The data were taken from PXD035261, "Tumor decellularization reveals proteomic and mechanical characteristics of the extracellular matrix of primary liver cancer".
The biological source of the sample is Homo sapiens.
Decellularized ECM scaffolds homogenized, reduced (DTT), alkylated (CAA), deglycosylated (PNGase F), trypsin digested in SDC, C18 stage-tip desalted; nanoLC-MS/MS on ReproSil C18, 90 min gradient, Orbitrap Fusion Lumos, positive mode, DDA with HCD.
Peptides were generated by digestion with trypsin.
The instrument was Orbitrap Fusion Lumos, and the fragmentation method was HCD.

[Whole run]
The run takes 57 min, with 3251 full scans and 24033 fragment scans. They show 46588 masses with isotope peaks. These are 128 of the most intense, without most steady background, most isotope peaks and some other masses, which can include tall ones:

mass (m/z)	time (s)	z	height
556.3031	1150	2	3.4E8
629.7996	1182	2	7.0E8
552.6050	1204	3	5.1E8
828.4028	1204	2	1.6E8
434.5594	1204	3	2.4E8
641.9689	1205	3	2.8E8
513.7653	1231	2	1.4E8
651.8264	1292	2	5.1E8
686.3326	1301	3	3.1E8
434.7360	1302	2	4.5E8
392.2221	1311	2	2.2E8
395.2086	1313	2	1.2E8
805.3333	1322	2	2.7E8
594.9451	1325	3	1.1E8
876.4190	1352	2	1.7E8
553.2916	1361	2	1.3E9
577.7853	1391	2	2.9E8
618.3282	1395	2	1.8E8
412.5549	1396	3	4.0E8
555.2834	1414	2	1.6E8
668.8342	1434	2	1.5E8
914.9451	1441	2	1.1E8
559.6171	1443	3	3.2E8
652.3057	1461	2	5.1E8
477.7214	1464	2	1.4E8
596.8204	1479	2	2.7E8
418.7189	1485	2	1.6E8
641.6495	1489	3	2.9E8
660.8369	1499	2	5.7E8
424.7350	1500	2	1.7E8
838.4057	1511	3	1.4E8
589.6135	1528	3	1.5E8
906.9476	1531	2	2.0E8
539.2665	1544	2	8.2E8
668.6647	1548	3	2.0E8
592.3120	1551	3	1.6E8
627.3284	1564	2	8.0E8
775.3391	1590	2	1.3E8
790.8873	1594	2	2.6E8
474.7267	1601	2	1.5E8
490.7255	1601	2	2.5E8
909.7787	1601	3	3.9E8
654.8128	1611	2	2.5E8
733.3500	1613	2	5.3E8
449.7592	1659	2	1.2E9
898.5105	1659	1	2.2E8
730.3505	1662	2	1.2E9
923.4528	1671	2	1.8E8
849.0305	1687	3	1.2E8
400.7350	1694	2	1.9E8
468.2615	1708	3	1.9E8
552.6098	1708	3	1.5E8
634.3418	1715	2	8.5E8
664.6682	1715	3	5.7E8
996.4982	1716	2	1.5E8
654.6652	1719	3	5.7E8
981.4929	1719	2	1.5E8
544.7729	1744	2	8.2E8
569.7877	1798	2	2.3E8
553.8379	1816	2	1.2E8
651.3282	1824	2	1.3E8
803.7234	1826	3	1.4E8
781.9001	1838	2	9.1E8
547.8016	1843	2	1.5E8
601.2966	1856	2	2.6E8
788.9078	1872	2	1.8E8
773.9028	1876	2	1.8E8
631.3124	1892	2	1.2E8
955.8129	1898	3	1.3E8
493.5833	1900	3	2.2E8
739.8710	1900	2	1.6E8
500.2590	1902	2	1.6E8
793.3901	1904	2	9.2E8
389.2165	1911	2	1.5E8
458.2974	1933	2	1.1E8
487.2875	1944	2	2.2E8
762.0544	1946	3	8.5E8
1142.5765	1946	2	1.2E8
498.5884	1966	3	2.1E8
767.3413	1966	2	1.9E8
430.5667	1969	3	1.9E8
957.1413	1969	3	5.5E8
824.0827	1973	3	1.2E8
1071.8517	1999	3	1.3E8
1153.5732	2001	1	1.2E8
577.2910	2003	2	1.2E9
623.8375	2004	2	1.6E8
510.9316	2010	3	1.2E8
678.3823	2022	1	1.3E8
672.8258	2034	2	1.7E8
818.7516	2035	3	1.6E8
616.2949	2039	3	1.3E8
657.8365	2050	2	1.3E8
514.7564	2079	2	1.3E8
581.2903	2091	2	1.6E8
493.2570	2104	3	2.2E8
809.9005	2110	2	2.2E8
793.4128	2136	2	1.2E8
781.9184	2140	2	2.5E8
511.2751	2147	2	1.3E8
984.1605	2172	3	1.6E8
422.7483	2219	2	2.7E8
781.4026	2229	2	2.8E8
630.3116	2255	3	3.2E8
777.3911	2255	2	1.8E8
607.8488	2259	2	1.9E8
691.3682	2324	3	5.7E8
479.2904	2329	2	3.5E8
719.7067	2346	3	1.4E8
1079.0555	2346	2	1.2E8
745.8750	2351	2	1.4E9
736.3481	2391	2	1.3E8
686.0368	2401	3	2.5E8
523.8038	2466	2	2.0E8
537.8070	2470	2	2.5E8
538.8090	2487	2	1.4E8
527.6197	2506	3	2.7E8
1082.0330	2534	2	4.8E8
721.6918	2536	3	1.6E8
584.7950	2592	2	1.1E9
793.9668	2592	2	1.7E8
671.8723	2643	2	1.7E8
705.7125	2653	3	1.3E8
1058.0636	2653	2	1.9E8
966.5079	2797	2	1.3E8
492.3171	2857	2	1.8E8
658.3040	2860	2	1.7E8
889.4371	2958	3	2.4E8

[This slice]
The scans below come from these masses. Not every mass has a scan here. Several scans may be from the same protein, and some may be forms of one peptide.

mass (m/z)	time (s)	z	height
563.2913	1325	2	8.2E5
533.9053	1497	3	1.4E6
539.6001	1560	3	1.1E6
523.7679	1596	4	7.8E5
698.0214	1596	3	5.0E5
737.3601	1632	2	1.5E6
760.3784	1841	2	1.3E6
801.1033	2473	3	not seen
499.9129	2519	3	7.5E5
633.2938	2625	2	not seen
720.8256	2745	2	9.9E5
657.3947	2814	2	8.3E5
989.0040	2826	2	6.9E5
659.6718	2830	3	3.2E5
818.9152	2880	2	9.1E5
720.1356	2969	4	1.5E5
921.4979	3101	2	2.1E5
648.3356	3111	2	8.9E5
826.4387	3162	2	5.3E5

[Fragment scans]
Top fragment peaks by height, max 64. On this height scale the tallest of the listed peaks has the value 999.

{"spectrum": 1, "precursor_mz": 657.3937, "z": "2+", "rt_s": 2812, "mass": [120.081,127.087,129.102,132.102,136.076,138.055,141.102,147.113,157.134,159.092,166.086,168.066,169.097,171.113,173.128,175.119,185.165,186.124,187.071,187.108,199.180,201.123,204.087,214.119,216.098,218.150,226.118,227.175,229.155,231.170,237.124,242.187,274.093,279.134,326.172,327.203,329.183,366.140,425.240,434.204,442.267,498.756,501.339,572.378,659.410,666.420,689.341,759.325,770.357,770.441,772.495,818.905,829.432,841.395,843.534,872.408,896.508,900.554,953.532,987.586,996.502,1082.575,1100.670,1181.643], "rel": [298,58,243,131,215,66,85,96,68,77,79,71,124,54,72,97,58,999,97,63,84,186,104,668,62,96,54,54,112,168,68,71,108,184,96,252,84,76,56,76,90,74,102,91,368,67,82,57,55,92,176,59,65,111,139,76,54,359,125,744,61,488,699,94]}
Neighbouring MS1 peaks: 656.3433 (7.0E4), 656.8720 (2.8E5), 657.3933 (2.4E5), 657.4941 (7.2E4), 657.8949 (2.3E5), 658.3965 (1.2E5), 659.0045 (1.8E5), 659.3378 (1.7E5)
Peptide: NVLSGAISAGLIAK
Probability correct: 0.99
From: Transcription elongation factor A protein 3 (TCEA3, O75764)
Ion assignments:
  129.102 y1-H2O
  147.113 y1
  171.113 internal GL
  186.124 a2
  199.180 internal LI-CO
  201.123 y2-NH3
  214.119 b2
  216.098 internal SGA
  218.150 y2
  227.175 internal LI
  327.203 b3
  329.183 internal LSGA
  442.267 y10-NH3++
  501.339 y5
  572.378 y6
  659.410 y7
  772.495 y8
  843.534 y9
  900.554 y10
  987.586 y11
  1100.670 y12

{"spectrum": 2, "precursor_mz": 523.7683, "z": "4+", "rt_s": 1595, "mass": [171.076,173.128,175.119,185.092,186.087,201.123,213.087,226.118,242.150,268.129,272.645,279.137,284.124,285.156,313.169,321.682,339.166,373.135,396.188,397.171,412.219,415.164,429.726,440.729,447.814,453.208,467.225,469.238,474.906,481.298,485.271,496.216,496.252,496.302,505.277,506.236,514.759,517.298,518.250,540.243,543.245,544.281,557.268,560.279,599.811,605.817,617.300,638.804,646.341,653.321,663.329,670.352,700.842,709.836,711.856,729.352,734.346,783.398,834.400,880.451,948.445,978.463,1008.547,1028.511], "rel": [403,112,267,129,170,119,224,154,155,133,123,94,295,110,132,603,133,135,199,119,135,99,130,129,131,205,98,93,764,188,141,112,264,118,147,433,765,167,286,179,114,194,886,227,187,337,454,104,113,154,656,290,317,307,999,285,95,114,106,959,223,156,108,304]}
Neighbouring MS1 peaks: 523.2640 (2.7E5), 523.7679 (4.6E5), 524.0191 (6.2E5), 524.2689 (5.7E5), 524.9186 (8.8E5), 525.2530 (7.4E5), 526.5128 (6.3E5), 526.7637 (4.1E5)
Peptide: ANKQDLPDAMKPHEIQEK
Probability correct: 0.99
From: ADP-ribosylation factor 6 (ARF6, P62330)
Ion assignments:
  186.087 b2
  279.137 b5++
  284.124 internal PDA
  415.164 internal PDAM
  440.729 y7++
  474.906 y12+++
  485.271 internal KQDL
  517.298 y4
  540.243 b5-NH3
  557.268 b5
  605.817 y10++
  646.341 y5
  653.321 b6-NH3
  663.329 y11++
  670.352 b6
  711.856 y12++
  734.346 internal PHEIQE
  783.398 y6
  880.451 y7
  1008.547 y8

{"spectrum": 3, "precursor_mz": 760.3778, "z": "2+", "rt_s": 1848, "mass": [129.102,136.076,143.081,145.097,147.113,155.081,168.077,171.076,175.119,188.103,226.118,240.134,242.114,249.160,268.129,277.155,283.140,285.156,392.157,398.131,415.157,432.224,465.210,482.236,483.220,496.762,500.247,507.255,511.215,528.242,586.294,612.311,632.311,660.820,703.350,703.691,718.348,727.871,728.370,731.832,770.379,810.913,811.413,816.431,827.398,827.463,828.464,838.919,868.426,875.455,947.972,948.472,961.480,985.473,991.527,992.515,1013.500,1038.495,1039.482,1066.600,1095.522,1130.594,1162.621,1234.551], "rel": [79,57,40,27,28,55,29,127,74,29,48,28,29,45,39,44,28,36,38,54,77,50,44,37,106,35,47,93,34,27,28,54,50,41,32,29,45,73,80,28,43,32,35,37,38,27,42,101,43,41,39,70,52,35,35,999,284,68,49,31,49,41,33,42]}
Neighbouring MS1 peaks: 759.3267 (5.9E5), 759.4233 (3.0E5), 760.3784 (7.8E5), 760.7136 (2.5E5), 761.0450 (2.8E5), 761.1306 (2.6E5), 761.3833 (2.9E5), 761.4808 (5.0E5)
Peptide: DGANGIP[Oxidation]GPIGP[Oxidation]P[Oxidation]GPR
Probability correct: 0.15
Runners-up: DGANGIP[Oxidation]GPIGPP[Oxidation]GP[Oxidation]R (prob. 0.15)
The fragments leave the site open.
From: Collagen alpha-1(II) chain (COL2A1, P02458), if the peptide is right
Ion assignments for the first candidate:
  175.119 y1
  268.129 internal P[Oxidation]GP
  285.156 internal NGI
  398.131 b5-NH3
  415.157 b5
  496.762 y10++
  500.247 a6
  511.215 b6-NH3
  528.242 b6
  612.311 y6
  992.515 y10
  1162.621 y12

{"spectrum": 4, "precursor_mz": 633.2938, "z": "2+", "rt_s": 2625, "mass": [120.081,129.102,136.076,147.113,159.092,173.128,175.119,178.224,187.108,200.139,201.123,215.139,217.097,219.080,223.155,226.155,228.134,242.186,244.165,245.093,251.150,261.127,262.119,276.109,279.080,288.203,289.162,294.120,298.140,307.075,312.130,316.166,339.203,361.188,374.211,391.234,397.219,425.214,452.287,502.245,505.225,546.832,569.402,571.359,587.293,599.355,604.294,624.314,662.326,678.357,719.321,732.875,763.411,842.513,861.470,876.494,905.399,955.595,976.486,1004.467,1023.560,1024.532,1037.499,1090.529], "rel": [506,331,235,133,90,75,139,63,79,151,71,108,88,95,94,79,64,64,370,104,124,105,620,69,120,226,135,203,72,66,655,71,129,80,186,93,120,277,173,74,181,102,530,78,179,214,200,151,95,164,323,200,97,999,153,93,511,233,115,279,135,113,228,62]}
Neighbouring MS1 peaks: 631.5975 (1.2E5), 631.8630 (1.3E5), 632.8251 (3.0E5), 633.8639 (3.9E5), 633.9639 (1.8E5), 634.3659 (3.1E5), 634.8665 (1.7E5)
Peptide: FNVWDVGGQ[Deamidated]DK
Probability correct: 0.90
From: ADP-ribosylation factor 6 (ARF6, P62330)
Ion assignments:
  120.081 immonium F
  129.102 y1-H2O
  147.113 y1
  159.092 immonium W
  245.093 b2-NH3
  262.119 b2
  361.188 b3
  505.225 y5
  604.294 y6
  719.321 y7
  905.399 y8

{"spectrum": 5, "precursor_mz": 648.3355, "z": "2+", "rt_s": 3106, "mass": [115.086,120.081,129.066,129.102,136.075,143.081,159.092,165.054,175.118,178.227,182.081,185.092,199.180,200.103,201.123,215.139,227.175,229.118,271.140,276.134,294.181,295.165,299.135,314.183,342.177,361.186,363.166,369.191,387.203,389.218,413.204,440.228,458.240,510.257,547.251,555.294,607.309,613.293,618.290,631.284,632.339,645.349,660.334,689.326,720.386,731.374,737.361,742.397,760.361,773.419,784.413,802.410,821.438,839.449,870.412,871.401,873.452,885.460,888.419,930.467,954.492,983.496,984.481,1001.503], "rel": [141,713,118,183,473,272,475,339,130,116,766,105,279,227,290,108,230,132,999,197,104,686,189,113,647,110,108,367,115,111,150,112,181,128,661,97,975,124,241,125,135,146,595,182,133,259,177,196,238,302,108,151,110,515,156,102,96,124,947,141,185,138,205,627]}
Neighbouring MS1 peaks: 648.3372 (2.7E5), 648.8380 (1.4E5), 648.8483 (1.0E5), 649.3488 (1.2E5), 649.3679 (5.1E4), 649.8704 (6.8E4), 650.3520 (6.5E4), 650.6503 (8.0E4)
Peptide: AAQAPSSFQLLY
Probability correct: 0.99
From: C-1-tetrahydrofolate synthase, cytoplasmic (MTHFD1, P11586)
Ion assignments:
  115.086 a2
  120.081 immonium F
  136.075 immonium Y
  143.081 b2
  182.081 y1
  185.092 internal PS
  199.180 internal LL-CO
  200.103 internal AQ
  227.175 internal LL
  271.140 b3
  276.134 internal FQ
  295.165 y2
  314.183 a4
  342.177 b4
  363.166 internal SFQ
  389.218 internal FQL
  547.251 internal PSSFQ
  613.293 b7
  660.334 internal PSSFQL
  760.361 b8
  870.412 b9-H2O
  871.401 b9-NH3
  888.419 b9
  954.492 y8
  983.496 b10-H2O
  984.481 b10-NH3
  1001.503 b10

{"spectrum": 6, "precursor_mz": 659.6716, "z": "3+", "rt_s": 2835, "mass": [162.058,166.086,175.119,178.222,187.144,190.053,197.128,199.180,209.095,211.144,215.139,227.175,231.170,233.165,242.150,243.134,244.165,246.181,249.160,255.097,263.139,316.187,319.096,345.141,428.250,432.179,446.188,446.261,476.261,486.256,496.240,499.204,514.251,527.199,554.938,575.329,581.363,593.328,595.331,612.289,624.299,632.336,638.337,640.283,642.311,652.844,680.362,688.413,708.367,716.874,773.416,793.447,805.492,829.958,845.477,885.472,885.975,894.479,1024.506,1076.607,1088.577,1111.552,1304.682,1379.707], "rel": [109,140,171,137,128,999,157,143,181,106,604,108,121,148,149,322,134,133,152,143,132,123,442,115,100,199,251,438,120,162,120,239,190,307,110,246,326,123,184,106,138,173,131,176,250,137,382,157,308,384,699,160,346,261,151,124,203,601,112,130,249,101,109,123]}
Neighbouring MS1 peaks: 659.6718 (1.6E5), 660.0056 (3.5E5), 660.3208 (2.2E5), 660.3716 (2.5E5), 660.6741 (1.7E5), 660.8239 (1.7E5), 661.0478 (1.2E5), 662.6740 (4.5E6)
Peptide: [Acetyl]-M[Oxidation]ELIQDTSRPPLEYVK
Probability correct: 0.99
From: Sulfotransferase 1A1 (SULT1A1, P50225) (or a close relative)
Ion assignments:
  162.058 a1
  190.053 b1
  246.181 y2
  255.097 b2-CH4SO
  319.096 b2
  345.141 internal QDT
  432.179 b3
  595.331 y10++
  638.337 precursor-CH4SO+++
  652.844 y11++
  708.367 y12-NH3++
  716.874 y12++
  773.416 y13++
  829.958 y14++
  845.477 y7
  885.472 y15-H2O++
  885.975 y15-H2O++ M+1
  894.479 y15++
  1304.682 y11

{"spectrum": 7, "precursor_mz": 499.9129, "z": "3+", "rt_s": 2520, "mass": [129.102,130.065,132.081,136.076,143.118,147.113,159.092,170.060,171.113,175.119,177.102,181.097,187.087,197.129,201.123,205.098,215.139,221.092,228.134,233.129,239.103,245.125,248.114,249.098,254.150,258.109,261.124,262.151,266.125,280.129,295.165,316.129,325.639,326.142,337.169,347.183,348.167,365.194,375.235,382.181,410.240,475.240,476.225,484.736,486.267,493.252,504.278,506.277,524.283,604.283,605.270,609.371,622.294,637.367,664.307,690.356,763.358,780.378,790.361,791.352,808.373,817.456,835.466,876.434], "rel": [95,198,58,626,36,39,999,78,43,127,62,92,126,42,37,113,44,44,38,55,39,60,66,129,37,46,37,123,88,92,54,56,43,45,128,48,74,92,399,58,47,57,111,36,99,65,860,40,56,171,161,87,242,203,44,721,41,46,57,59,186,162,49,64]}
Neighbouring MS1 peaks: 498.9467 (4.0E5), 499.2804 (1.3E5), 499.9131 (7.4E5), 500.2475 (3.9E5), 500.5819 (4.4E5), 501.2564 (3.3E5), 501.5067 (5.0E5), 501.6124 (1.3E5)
Peptide: QHVQEWWELSR
Probability correct: 0.99
From: Sulfotransferase 1A1 (SULT1A1, P50225) (or a close relative)
Ion assignments:
  159.092 immonium W
  175.119 y1
  201.123 internal LS
  228.134 internal VQ
  245.125 y2-NH3
  248.114 b2-H2O
  249.098 b2-NH3
  258.109 internal QE
  262.151 y2
  266.125 b2
  316.129 internal EW
  337.169 y5-NH3++
  347.183 b3-H2O
  348.167 b3-NH3
  365.194 b3
  375.235 y3
  475.240 b4-H2O
  476.225 b4-NH3
  486.267 y4-H2O
  493.252 b4
  504.278 y4
  604.283 b5-H2O
  605.270 b5-NH3
  622.294 b5
  690.356 y5
  780.378 a6
  790.361 b6-H2O
  791.352 b6-NH3
  808.373 b6
  876.434 y6

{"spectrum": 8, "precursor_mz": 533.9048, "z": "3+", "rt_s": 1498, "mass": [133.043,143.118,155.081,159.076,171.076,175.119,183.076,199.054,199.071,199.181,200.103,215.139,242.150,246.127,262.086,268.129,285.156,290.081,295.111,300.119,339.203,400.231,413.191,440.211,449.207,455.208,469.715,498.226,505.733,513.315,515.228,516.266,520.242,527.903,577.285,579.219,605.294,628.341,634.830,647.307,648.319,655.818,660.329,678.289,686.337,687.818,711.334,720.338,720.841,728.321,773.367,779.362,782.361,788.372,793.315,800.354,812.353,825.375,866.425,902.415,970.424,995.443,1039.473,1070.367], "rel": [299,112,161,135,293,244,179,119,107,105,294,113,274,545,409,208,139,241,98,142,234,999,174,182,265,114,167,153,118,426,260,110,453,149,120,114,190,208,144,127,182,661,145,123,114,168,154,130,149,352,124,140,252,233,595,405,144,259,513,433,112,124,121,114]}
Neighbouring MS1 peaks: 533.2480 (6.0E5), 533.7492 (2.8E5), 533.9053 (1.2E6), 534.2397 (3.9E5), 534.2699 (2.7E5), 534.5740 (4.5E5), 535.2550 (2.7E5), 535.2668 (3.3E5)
Peptide: C[Carbamidomethyl]ETGLHNC[Carbamidomethyl]DIPQR
Probability correct: 0.99
From: Nidogen-1 (NID1, P14543)
Ion assignments:
  133.043 a1
  175.119 y1
  262.086 a2
  290.081 b2
  339.203 internal IPQ
  400.231 y3
  513.315 y4
  520.242 y8++
  527.903 precursor-H2O+++
  605.294 y10++
  628.341 y5
  647.307 y11-NH3++
  655.818 y11++
  711.334 y12-H2O++
  720.338 y12++
  720.841 y12++ M+1
  788.372 y6
  800.354 precursor++
  902.415 y7
  1039.473 y8
  1070.367 b9-NH3

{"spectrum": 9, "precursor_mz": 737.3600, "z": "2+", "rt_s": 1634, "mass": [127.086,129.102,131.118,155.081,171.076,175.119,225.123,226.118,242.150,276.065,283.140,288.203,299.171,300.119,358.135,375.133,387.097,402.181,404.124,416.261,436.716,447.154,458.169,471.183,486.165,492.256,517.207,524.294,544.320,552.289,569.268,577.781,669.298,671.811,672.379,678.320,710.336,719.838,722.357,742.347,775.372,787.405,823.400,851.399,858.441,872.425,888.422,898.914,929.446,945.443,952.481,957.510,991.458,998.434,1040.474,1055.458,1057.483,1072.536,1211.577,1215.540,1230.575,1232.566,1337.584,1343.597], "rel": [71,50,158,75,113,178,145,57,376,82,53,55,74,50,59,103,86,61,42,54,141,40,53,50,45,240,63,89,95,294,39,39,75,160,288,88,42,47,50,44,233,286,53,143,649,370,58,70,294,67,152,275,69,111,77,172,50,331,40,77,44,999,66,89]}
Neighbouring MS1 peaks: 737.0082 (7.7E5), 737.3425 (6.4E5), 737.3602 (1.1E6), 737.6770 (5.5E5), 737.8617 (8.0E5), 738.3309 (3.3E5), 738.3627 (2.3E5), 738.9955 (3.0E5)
Peptide: IQC[Carbamidomethyl]DVADQQQLR
Probability correct: 0.99
From: 15-hydroxyprostaglandin dehydrogenase [NAD(+)] (HPGD, P15428)
Ion assignments:
  175.119 y1
  225.123 b2-NH3
  242.150 b2
  276.065 internal C[Carbamidomethyl]D
  288.203 y2
  375.133 internal C[Carbamidomethyl]DV
  402.181 b3
  404.124 internal QC[Carbamidomethyl]D
  416.261 y3
  517.207 b4
  544.320 y4
  669.298 b6-H2O
  671.811 y11-H2O++
  672.379 y5
  787.405 y6
  858.441 y7
  957.510 y8
  1072.536 y9
  1215.540 y10-NH3
  1232.566 y10
  1343.597 y11-NH3

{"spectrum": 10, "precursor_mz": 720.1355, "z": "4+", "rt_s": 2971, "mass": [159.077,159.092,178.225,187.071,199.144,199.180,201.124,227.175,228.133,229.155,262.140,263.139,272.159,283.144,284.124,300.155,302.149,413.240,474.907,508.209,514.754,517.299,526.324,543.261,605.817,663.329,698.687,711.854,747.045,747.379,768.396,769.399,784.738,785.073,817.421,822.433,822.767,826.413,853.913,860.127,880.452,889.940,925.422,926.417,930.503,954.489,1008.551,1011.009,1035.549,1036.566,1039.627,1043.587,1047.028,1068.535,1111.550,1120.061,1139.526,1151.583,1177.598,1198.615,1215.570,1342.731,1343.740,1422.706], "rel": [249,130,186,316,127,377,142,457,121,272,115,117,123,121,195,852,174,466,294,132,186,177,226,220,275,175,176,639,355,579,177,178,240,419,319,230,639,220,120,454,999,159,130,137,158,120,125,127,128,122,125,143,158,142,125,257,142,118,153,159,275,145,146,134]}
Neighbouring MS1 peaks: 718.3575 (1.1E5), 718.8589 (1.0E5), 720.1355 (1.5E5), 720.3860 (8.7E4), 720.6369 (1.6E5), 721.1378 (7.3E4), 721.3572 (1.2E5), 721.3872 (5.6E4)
Compared with scan 2, this peptide measures about 785.47 Da heavier. Shared peaks include scan 2's y4, y7, y8, y10++, y11++, y12++ and y12+++. Moved by the same mass: scan 2's b5 to 1342.731 (b12 here).
Peptide: DAIILIFANKQDLPDAMKPHEIQEK
Probability correct: 0.99
From: ADP-ribosylation factor 6 (ARF6, P62330)
Ion assignments:
  159.077 a2
  187.071 b2
  199.180 internal II-CO
  227.175 internal II
  272.159 a3
  284.124 internal PDA
  300.155 b3
  413.240 b4
  474.907 y12+++
  517.299 y4
  526.324 b5
  543.261 internal PDAMK
  605.817 y10++
  663.329 y11++
  711.854 y12++
  747.045 y19+++
  747.379 y19+++ M+1
  768.396 y13++
  784.738 y20+++
  785.073 y20+++ M+1
  822.433 y21+++
  822.767 y21+++ M+1
  860.127 y22+++
  880.452 y7
  889.940 y15++
  1008.551 y8
  1011.009 y17++
  1111.550 y19-NH3++
  1120.061 y19++
  1342.731 b12
  1343.740 b12 M+1
  1422.706 y12

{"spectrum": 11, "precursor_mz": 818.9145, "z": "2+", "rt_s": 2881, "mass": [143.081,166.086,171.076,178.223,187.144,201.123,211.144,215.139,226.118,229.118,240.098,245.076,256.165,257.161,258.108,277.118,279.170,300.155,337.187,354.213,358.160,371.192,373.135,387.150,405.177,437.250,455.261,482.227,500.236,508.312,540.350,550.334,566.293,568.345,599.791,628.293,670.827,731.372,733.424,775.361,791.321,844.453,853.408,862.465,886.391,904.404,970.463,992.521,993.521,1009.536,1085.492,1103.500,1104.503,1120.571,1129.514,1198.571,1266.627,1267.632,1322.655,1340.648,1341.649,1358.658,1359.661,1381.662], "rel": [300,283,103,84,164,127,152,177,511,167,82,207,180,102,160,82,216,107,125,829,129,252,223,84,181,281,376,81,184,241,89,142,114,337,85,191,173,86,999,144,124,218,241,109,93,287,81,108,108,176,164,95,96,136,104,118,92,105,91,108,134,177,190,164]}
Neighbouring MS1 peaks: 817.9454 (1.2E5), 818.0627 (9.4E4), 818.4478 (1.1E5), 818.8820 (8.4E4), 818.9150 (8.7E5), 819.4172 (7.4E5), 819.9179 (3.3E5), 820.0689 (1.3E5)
Peptide: AALDEQFEPQKTLF
Probability correct: 0.99
From: 15-hydroxyprostaglandin dehydrogenase [NAD(+)] (HPGD, P15428)
Ion assignments:
  143.081 b2
  166.086 y1
  187.144 internal TL-CO
  201.123 internal LD-CO
  215.139 internal TL
  226.118 internal PQ
  229.118 internal LD
  240.098 internal EQ-H2O
  245.076 internal DE
  256.165 b3
  257.161 internal QK
  258.108 internal EQ
  277.118 internal FE
  279.170 y2
  300.155 internal ALD
  354.213 internal PQK
  358.160 internal LDE
  371.192 b4
  373.135 internal DEQ
  405.177 internal EQF
  455.261 internal PQKT
  482.227 b5-H2O
  500.236 b5
  508.312 y4
  568.345 internal PQKTL
  628.293 b6
  670.827 b12-H2O++
  733.424 y6
  775.361 b7
  844.453 y7-H2O
  862.465 y7
  886.391 b8-H2O
  904.404 b8
  1009.536 y8
  1120.571 y9-NH3
  1129.514 b10
  1266.627 y10
  1267.632 y10 M+1
  1340.648 b12-H2O
  1341.649 b12-H2O M+1
  1358.658 b12
  1359.661 b12 M+1
  1381.662 y11

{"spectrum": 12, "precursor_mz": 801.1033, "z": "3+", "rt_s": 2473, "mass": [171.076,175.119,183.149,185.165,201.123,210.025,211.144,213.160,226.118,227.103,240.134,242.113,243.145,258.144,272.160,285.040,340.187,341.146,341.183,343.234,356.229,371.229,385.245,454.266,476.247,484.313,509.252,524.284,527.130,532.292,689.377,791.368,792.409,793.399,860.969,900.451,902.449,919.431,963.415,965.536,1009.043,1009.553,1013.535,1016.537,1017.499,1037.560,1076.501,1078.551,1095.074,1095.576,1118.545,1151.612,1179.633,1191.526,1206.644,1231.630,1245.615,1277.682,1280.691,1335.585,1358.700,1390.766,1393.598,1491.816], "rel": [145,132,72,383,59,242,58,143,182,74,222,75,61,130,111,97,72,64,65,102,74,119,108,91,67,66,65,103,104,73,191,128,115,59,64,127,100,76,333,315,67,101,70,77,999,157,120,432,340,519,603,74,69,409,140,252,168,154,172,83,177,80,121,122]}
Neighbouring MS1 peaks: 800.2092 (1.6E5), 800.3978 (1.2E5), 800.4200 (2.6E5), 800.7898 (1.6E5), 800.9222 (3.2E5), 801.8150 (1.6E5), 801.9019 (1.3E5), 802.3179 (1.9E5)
Peptide: VLDGSPIEVTLAKPVDKDSYVR
Probability correct: 0.99
From: APOBEC1 complementation factor (A1CF, Q9NQ94)
Ion assignments:
  175.119 y1
  185.165 a2
  213.160 b2
  242.113 internal GSP
  340.187 internal PIE
  385.245 internal VTLA
  524.284 y4
  965.536 y17++
  1009.043 y18++
  1009.553 y18++ M+1
  1037.560 y19++
  1078.551 y9
  1095.074 y20++
  1095.576 y20++ M+1
  1151.612 y21++
  1206.644 y10
  1277.682 y11
  1390.766 y12
  1491.816 y13

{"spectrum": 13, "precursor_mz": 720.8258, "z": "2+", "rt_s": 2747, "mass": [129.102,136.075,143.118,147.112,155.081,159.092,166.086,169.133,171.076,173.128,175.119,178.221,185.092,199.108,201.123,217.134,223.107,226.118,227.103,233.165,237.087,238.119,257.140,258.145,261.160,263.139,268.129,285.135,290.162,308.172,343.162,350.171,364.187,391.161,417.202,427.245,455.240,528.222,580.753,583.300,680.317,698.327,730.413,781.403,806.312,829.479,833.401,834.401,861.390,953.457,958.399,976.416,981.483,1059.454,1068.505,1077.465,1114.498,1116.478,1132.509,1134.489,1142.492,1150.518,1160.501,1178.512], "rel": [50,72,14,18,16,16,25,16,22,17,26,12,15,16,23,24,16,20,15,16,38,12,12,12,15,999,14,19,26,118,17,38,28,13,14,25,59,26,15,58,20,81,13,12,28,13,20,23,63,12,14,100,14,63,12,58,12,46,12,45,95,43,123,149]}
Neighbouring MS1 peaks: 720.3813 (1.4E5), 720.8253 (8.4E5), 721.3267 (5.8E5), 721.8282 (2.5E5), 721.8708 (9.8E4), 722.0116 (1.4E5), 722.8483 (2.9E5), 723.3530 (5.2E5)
Peptide: GIHFQDYDTTPF
Probability correct: 0.99
From: 15-hydroxyprostaglandin dehydrogenase [NAD(+)] (HPGD, P15428)
Ion assignments:
  136.075 immonium Y
  143.118 a2
  166.086 y1
  199.108 internal TP
  257.140 internal HF-CO
  263.139 y2
  285.135 internal HF
  290.162 b3-H2O
  308.172 b3
  364.187 y3
  391.161 internal FQD
  427.245 a4
  455.240 b4
  528.222 internal HFQD
  580.753 b10-H2O++
  583.300 b5
  680.317 b6-H2O
  698.327 b6
  861.390 b7
  958.399 b8-H2O
  976.416 b8
  1059.454 b9-H2O
  1077.465 b9
  1150.518 a10
  1160.501 b10-H2O
  1178.512 b10

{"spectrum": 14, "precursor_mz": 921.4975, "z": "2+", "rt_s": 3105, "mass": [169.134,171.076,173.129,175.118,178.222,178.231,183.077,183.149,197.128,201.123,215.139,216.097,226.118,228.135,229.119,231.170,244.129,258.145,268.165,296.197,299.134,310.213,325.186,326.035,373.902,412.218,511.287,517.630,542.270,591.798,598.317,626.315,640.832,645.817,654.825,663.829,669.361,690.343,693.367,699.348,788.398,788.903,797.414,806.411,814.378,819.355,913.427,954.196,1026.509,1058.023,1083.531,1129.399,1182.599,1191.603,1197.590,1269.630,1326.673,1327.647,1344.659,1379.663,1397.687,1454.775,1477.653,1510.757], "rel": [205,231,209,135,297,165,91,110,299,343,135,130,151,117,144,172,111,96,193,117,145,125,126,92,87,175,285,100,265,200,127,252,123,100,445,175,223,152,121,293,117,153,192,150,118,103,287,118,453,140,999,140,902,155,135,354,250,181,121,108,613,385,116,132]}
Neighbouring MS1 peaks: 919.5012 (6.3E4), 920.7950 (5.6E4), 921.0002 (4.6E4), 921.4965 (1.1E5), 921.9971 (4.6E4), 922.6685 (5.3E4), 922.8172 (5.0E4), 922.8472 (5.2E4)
Peptide: KGEPVSAEDLGVSGALTVL
Probability correct: 0.99
From: C-1-tetrahydrofolate synthase, cytoplasmic (MTHFD1, P11586)
Ion assignments:
  169.134 internal PV-CO
  173.129 internal TV-CO
  197.128 internal PV
  201.123 internal TV
  215.139 internal LT
  216.097 internal SGA
  226.118 internal GVS-H2O
  229.119 internal DL
  231.170 y2
  244.129 internal GVS
  258.145 internal VSA
  412.218 b4
  511.287 b5
  542.270 b11++
  591.798 b12++
  598.317 b6
  626.315 b13-H2O++
  654.825 b14-H2O++
  663.829 b14++
  669.361 b7
  690.343 b15-H2O++
  699.348 b15++
  797.414 b17-H2O++
  806.411 b17++
  913.427 b9
  1026.509 b10
  1083.531 b11
  1182.599 b12
  1269.630 b13
  1397.687 b15

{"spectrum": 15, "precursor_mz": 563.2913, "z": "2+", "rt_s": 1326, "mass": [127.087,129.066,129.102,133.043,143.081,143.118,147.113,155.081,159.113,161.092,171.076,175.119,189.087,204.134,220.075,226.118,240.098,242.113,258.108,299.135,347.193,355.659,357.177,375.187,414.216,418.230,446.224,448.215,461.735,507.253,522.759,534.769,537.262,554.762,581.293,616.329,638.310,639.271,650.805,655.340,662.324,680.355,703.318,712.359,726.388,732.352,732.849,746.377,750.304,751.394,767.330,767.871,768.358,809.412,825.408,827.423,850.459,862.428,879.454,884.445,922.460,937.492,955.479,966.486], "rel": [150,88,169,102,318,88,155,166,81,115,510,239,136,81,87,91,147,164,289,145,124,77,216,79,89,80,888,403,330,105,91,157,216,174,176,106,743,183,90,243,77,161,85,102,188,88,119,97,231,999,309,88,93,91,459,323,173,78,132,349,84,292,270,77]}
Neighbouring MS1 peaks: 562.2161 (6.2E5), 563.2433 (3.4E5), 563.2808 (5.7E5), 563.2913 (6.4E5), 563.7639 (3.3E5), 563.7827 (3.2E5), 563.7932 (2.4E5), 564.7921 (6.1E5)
Peptide: STSVITSSSTR
Probability correct: 0.99
From: Nidogen-1 (NID1, P14543)
Ion assignments:
  161.092 a2
  171.076 b2-H2O
  175.119 y1
  189.087 b2
  258.108 b3-H2O
  347.193 a4
  357.177 b4-H2O
  375.187 b4
  537.262 y5
  638.310 y6
  751.394 y7
  850.459 y8
  937.492 y9

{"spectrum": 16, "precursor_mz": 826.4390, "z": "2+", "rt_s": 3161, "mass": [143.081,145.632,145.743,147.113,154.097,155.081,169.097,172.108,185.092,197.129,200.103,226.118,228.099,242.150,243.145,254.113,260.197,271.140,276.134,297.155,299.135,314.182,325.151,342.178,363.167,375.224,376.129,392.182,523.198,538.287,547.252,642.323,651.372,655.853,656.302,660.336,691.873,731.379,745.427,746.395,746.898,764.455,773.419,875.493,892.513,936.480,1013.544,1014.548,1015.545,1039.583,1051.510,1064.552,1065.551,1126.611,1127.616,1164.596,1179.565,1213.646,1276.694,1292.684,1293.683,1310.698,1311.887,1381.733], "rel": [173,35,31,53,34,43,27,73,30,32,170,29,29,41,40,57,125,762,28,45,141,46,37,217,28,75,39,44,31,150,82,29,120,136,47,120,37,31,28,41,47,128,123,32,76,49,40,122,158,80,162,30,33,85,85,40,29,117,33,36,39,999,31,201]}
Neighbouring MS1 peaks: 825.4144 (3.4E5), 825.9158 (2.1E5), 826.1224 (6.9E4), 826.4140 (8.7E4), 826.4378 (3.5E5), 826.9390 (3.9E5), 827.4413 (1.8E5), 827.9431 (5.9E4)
Relative to scan 5, this peptide measures about 356.21 Da heavier. Recurring here: scan 5's b2, b3 and b4. Moved by the same mass: that scan's y1 to 538.287 (y4 here), y2 to 651.372 (y5 here), y8 to 1310.698 (y11 here).
Peptide: AAQAPSSFQLLYDLK
Probability correct: 0.99
From: C-1-tetrahydrofolate synthase, cytoplasmic (MTHFD1, P11586)
Ion assignments:
  143.081 b2
  147.113 y1
  169.097 internal AP
  172.108 internal AQ-CO
  185.092 internal PS
  200.103 internal AQ
  242.150 internal QL
  243.145 a3
  254.113 b3-NH3
  260.197 y2
  271.140 b3
  276.134 internal FQ
  297.155 internal QAP
  314.182 a4
  325.151 b4-NH3
  342.178 b4
  363.167 internal SFQ
  375.224 y3
  392.182 internal LYD
  538.287 y4
  547.252 internal PSSFQ
  651.372 y5
  655.853 y11++
  660.336 internal PSSFQL
  746.395 y13-H2O++
  746.898 y13-H2O++ M+1
  764.455 y6
  875.493 y7-NH3
  892.513 y7
  1039.583 y8
  1126.611 y9
  1127.616 y9 M+1
  1213.646 y10
  1292.684 y11-H2O
  1293.683 y11-NH3
  1310.698 y11
  1381.733 y12

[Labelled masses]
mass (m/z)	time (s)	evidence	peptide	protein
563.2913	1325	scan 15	STSVITSSSTR	NID1
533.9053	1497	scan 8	C[Carbamidomethyl]ETGLHNC[Carbamidomethyl]DIPQR	NID1
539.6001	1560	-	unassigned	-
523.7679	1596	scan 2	ANKQDLPDAMKPHEIQEK	ARF6
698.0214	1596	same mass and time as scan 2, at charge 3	ANKQDLPDAMKPHEIQEK	ARF6
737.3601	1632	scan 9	IQC[Carbamidomethyl]DVADQQQLR	HPGD
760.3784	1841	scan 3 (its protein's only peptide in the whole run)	DGANGIP[Oxidation]GPIGP[Oxidation]P[Oxidation]GPR (only a guess)	COL2A1, if the peptide is right (rests on one peptide)
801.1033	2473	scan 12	VLDGSPIEVTLAKPVDKDSYVR	A1CF
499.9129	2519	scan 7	QHVQEWWELSR	SULT1A1 (or a close relative)
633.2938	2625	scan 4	FNVWDVGGQ[Deamidated]DK	ARF6
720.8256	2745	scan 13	GIHFQDYDTTPF	HPGD
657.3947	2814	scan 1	NVLSGAISAGLIAK	TCEA3
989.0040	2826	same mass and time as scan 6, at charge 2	[Acetyl]-M[Oxidation]ELIQDTSRPPLEYVK	SULT1A1 (or a close relative)
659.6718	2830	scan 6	[Acetyl]-M[Oxidation]ELIQDTSRPPLEYVK	SULT1A1 (or a close relative)
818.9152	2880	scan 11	AALDEQFEPQKTLF	HPGD
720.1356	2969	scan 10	DAIILIFANKQDLPDAMKPHEIQEK	ARF6
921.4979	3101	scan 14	KGEPVSAEDLGVSGALTVL	MTHFD1
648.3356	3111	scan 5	AAQAPSSFQLLY	MTHFD1
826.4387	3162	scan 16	AAQAPSSFQLLYDLK	MTHFD1

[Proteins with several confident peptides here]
- Scans 2, 4 and 10: 3 peptides of ADP-ribosylation factor 6 (ARF6, P62330). These scans cover residues 59-69 and 114-138 of its 175 residues.
- Scans 5, 14 and 16: 3 peptides of C-1-tetrahydrofolate synthase, cytoplasmic (MTHFD1, P11586). These scans cover residues 596-614 and 805-819 of its 935 residues.
- Scans 6 and 7: 2 peptides of Sulfotransferase 1A1 (SULT1A1, P50225). These scans cover residues 1-16 and 174-184 of its 295 residues. Each could also come from a close relative.
- Scans 8 and 15: 2 peptides of Nidogen-1 (NID1, P14543). These scans cover residues 577-587 and 762-774 of its 1247 residues.
- Scans 9, 11 and 13: 3 peptides of 15-hydroxyprostaglandin dehydrogenase [NAD(+)] (HPGD, P15428). These scans cover residues 47-72 and 250-261 of its 266 residues.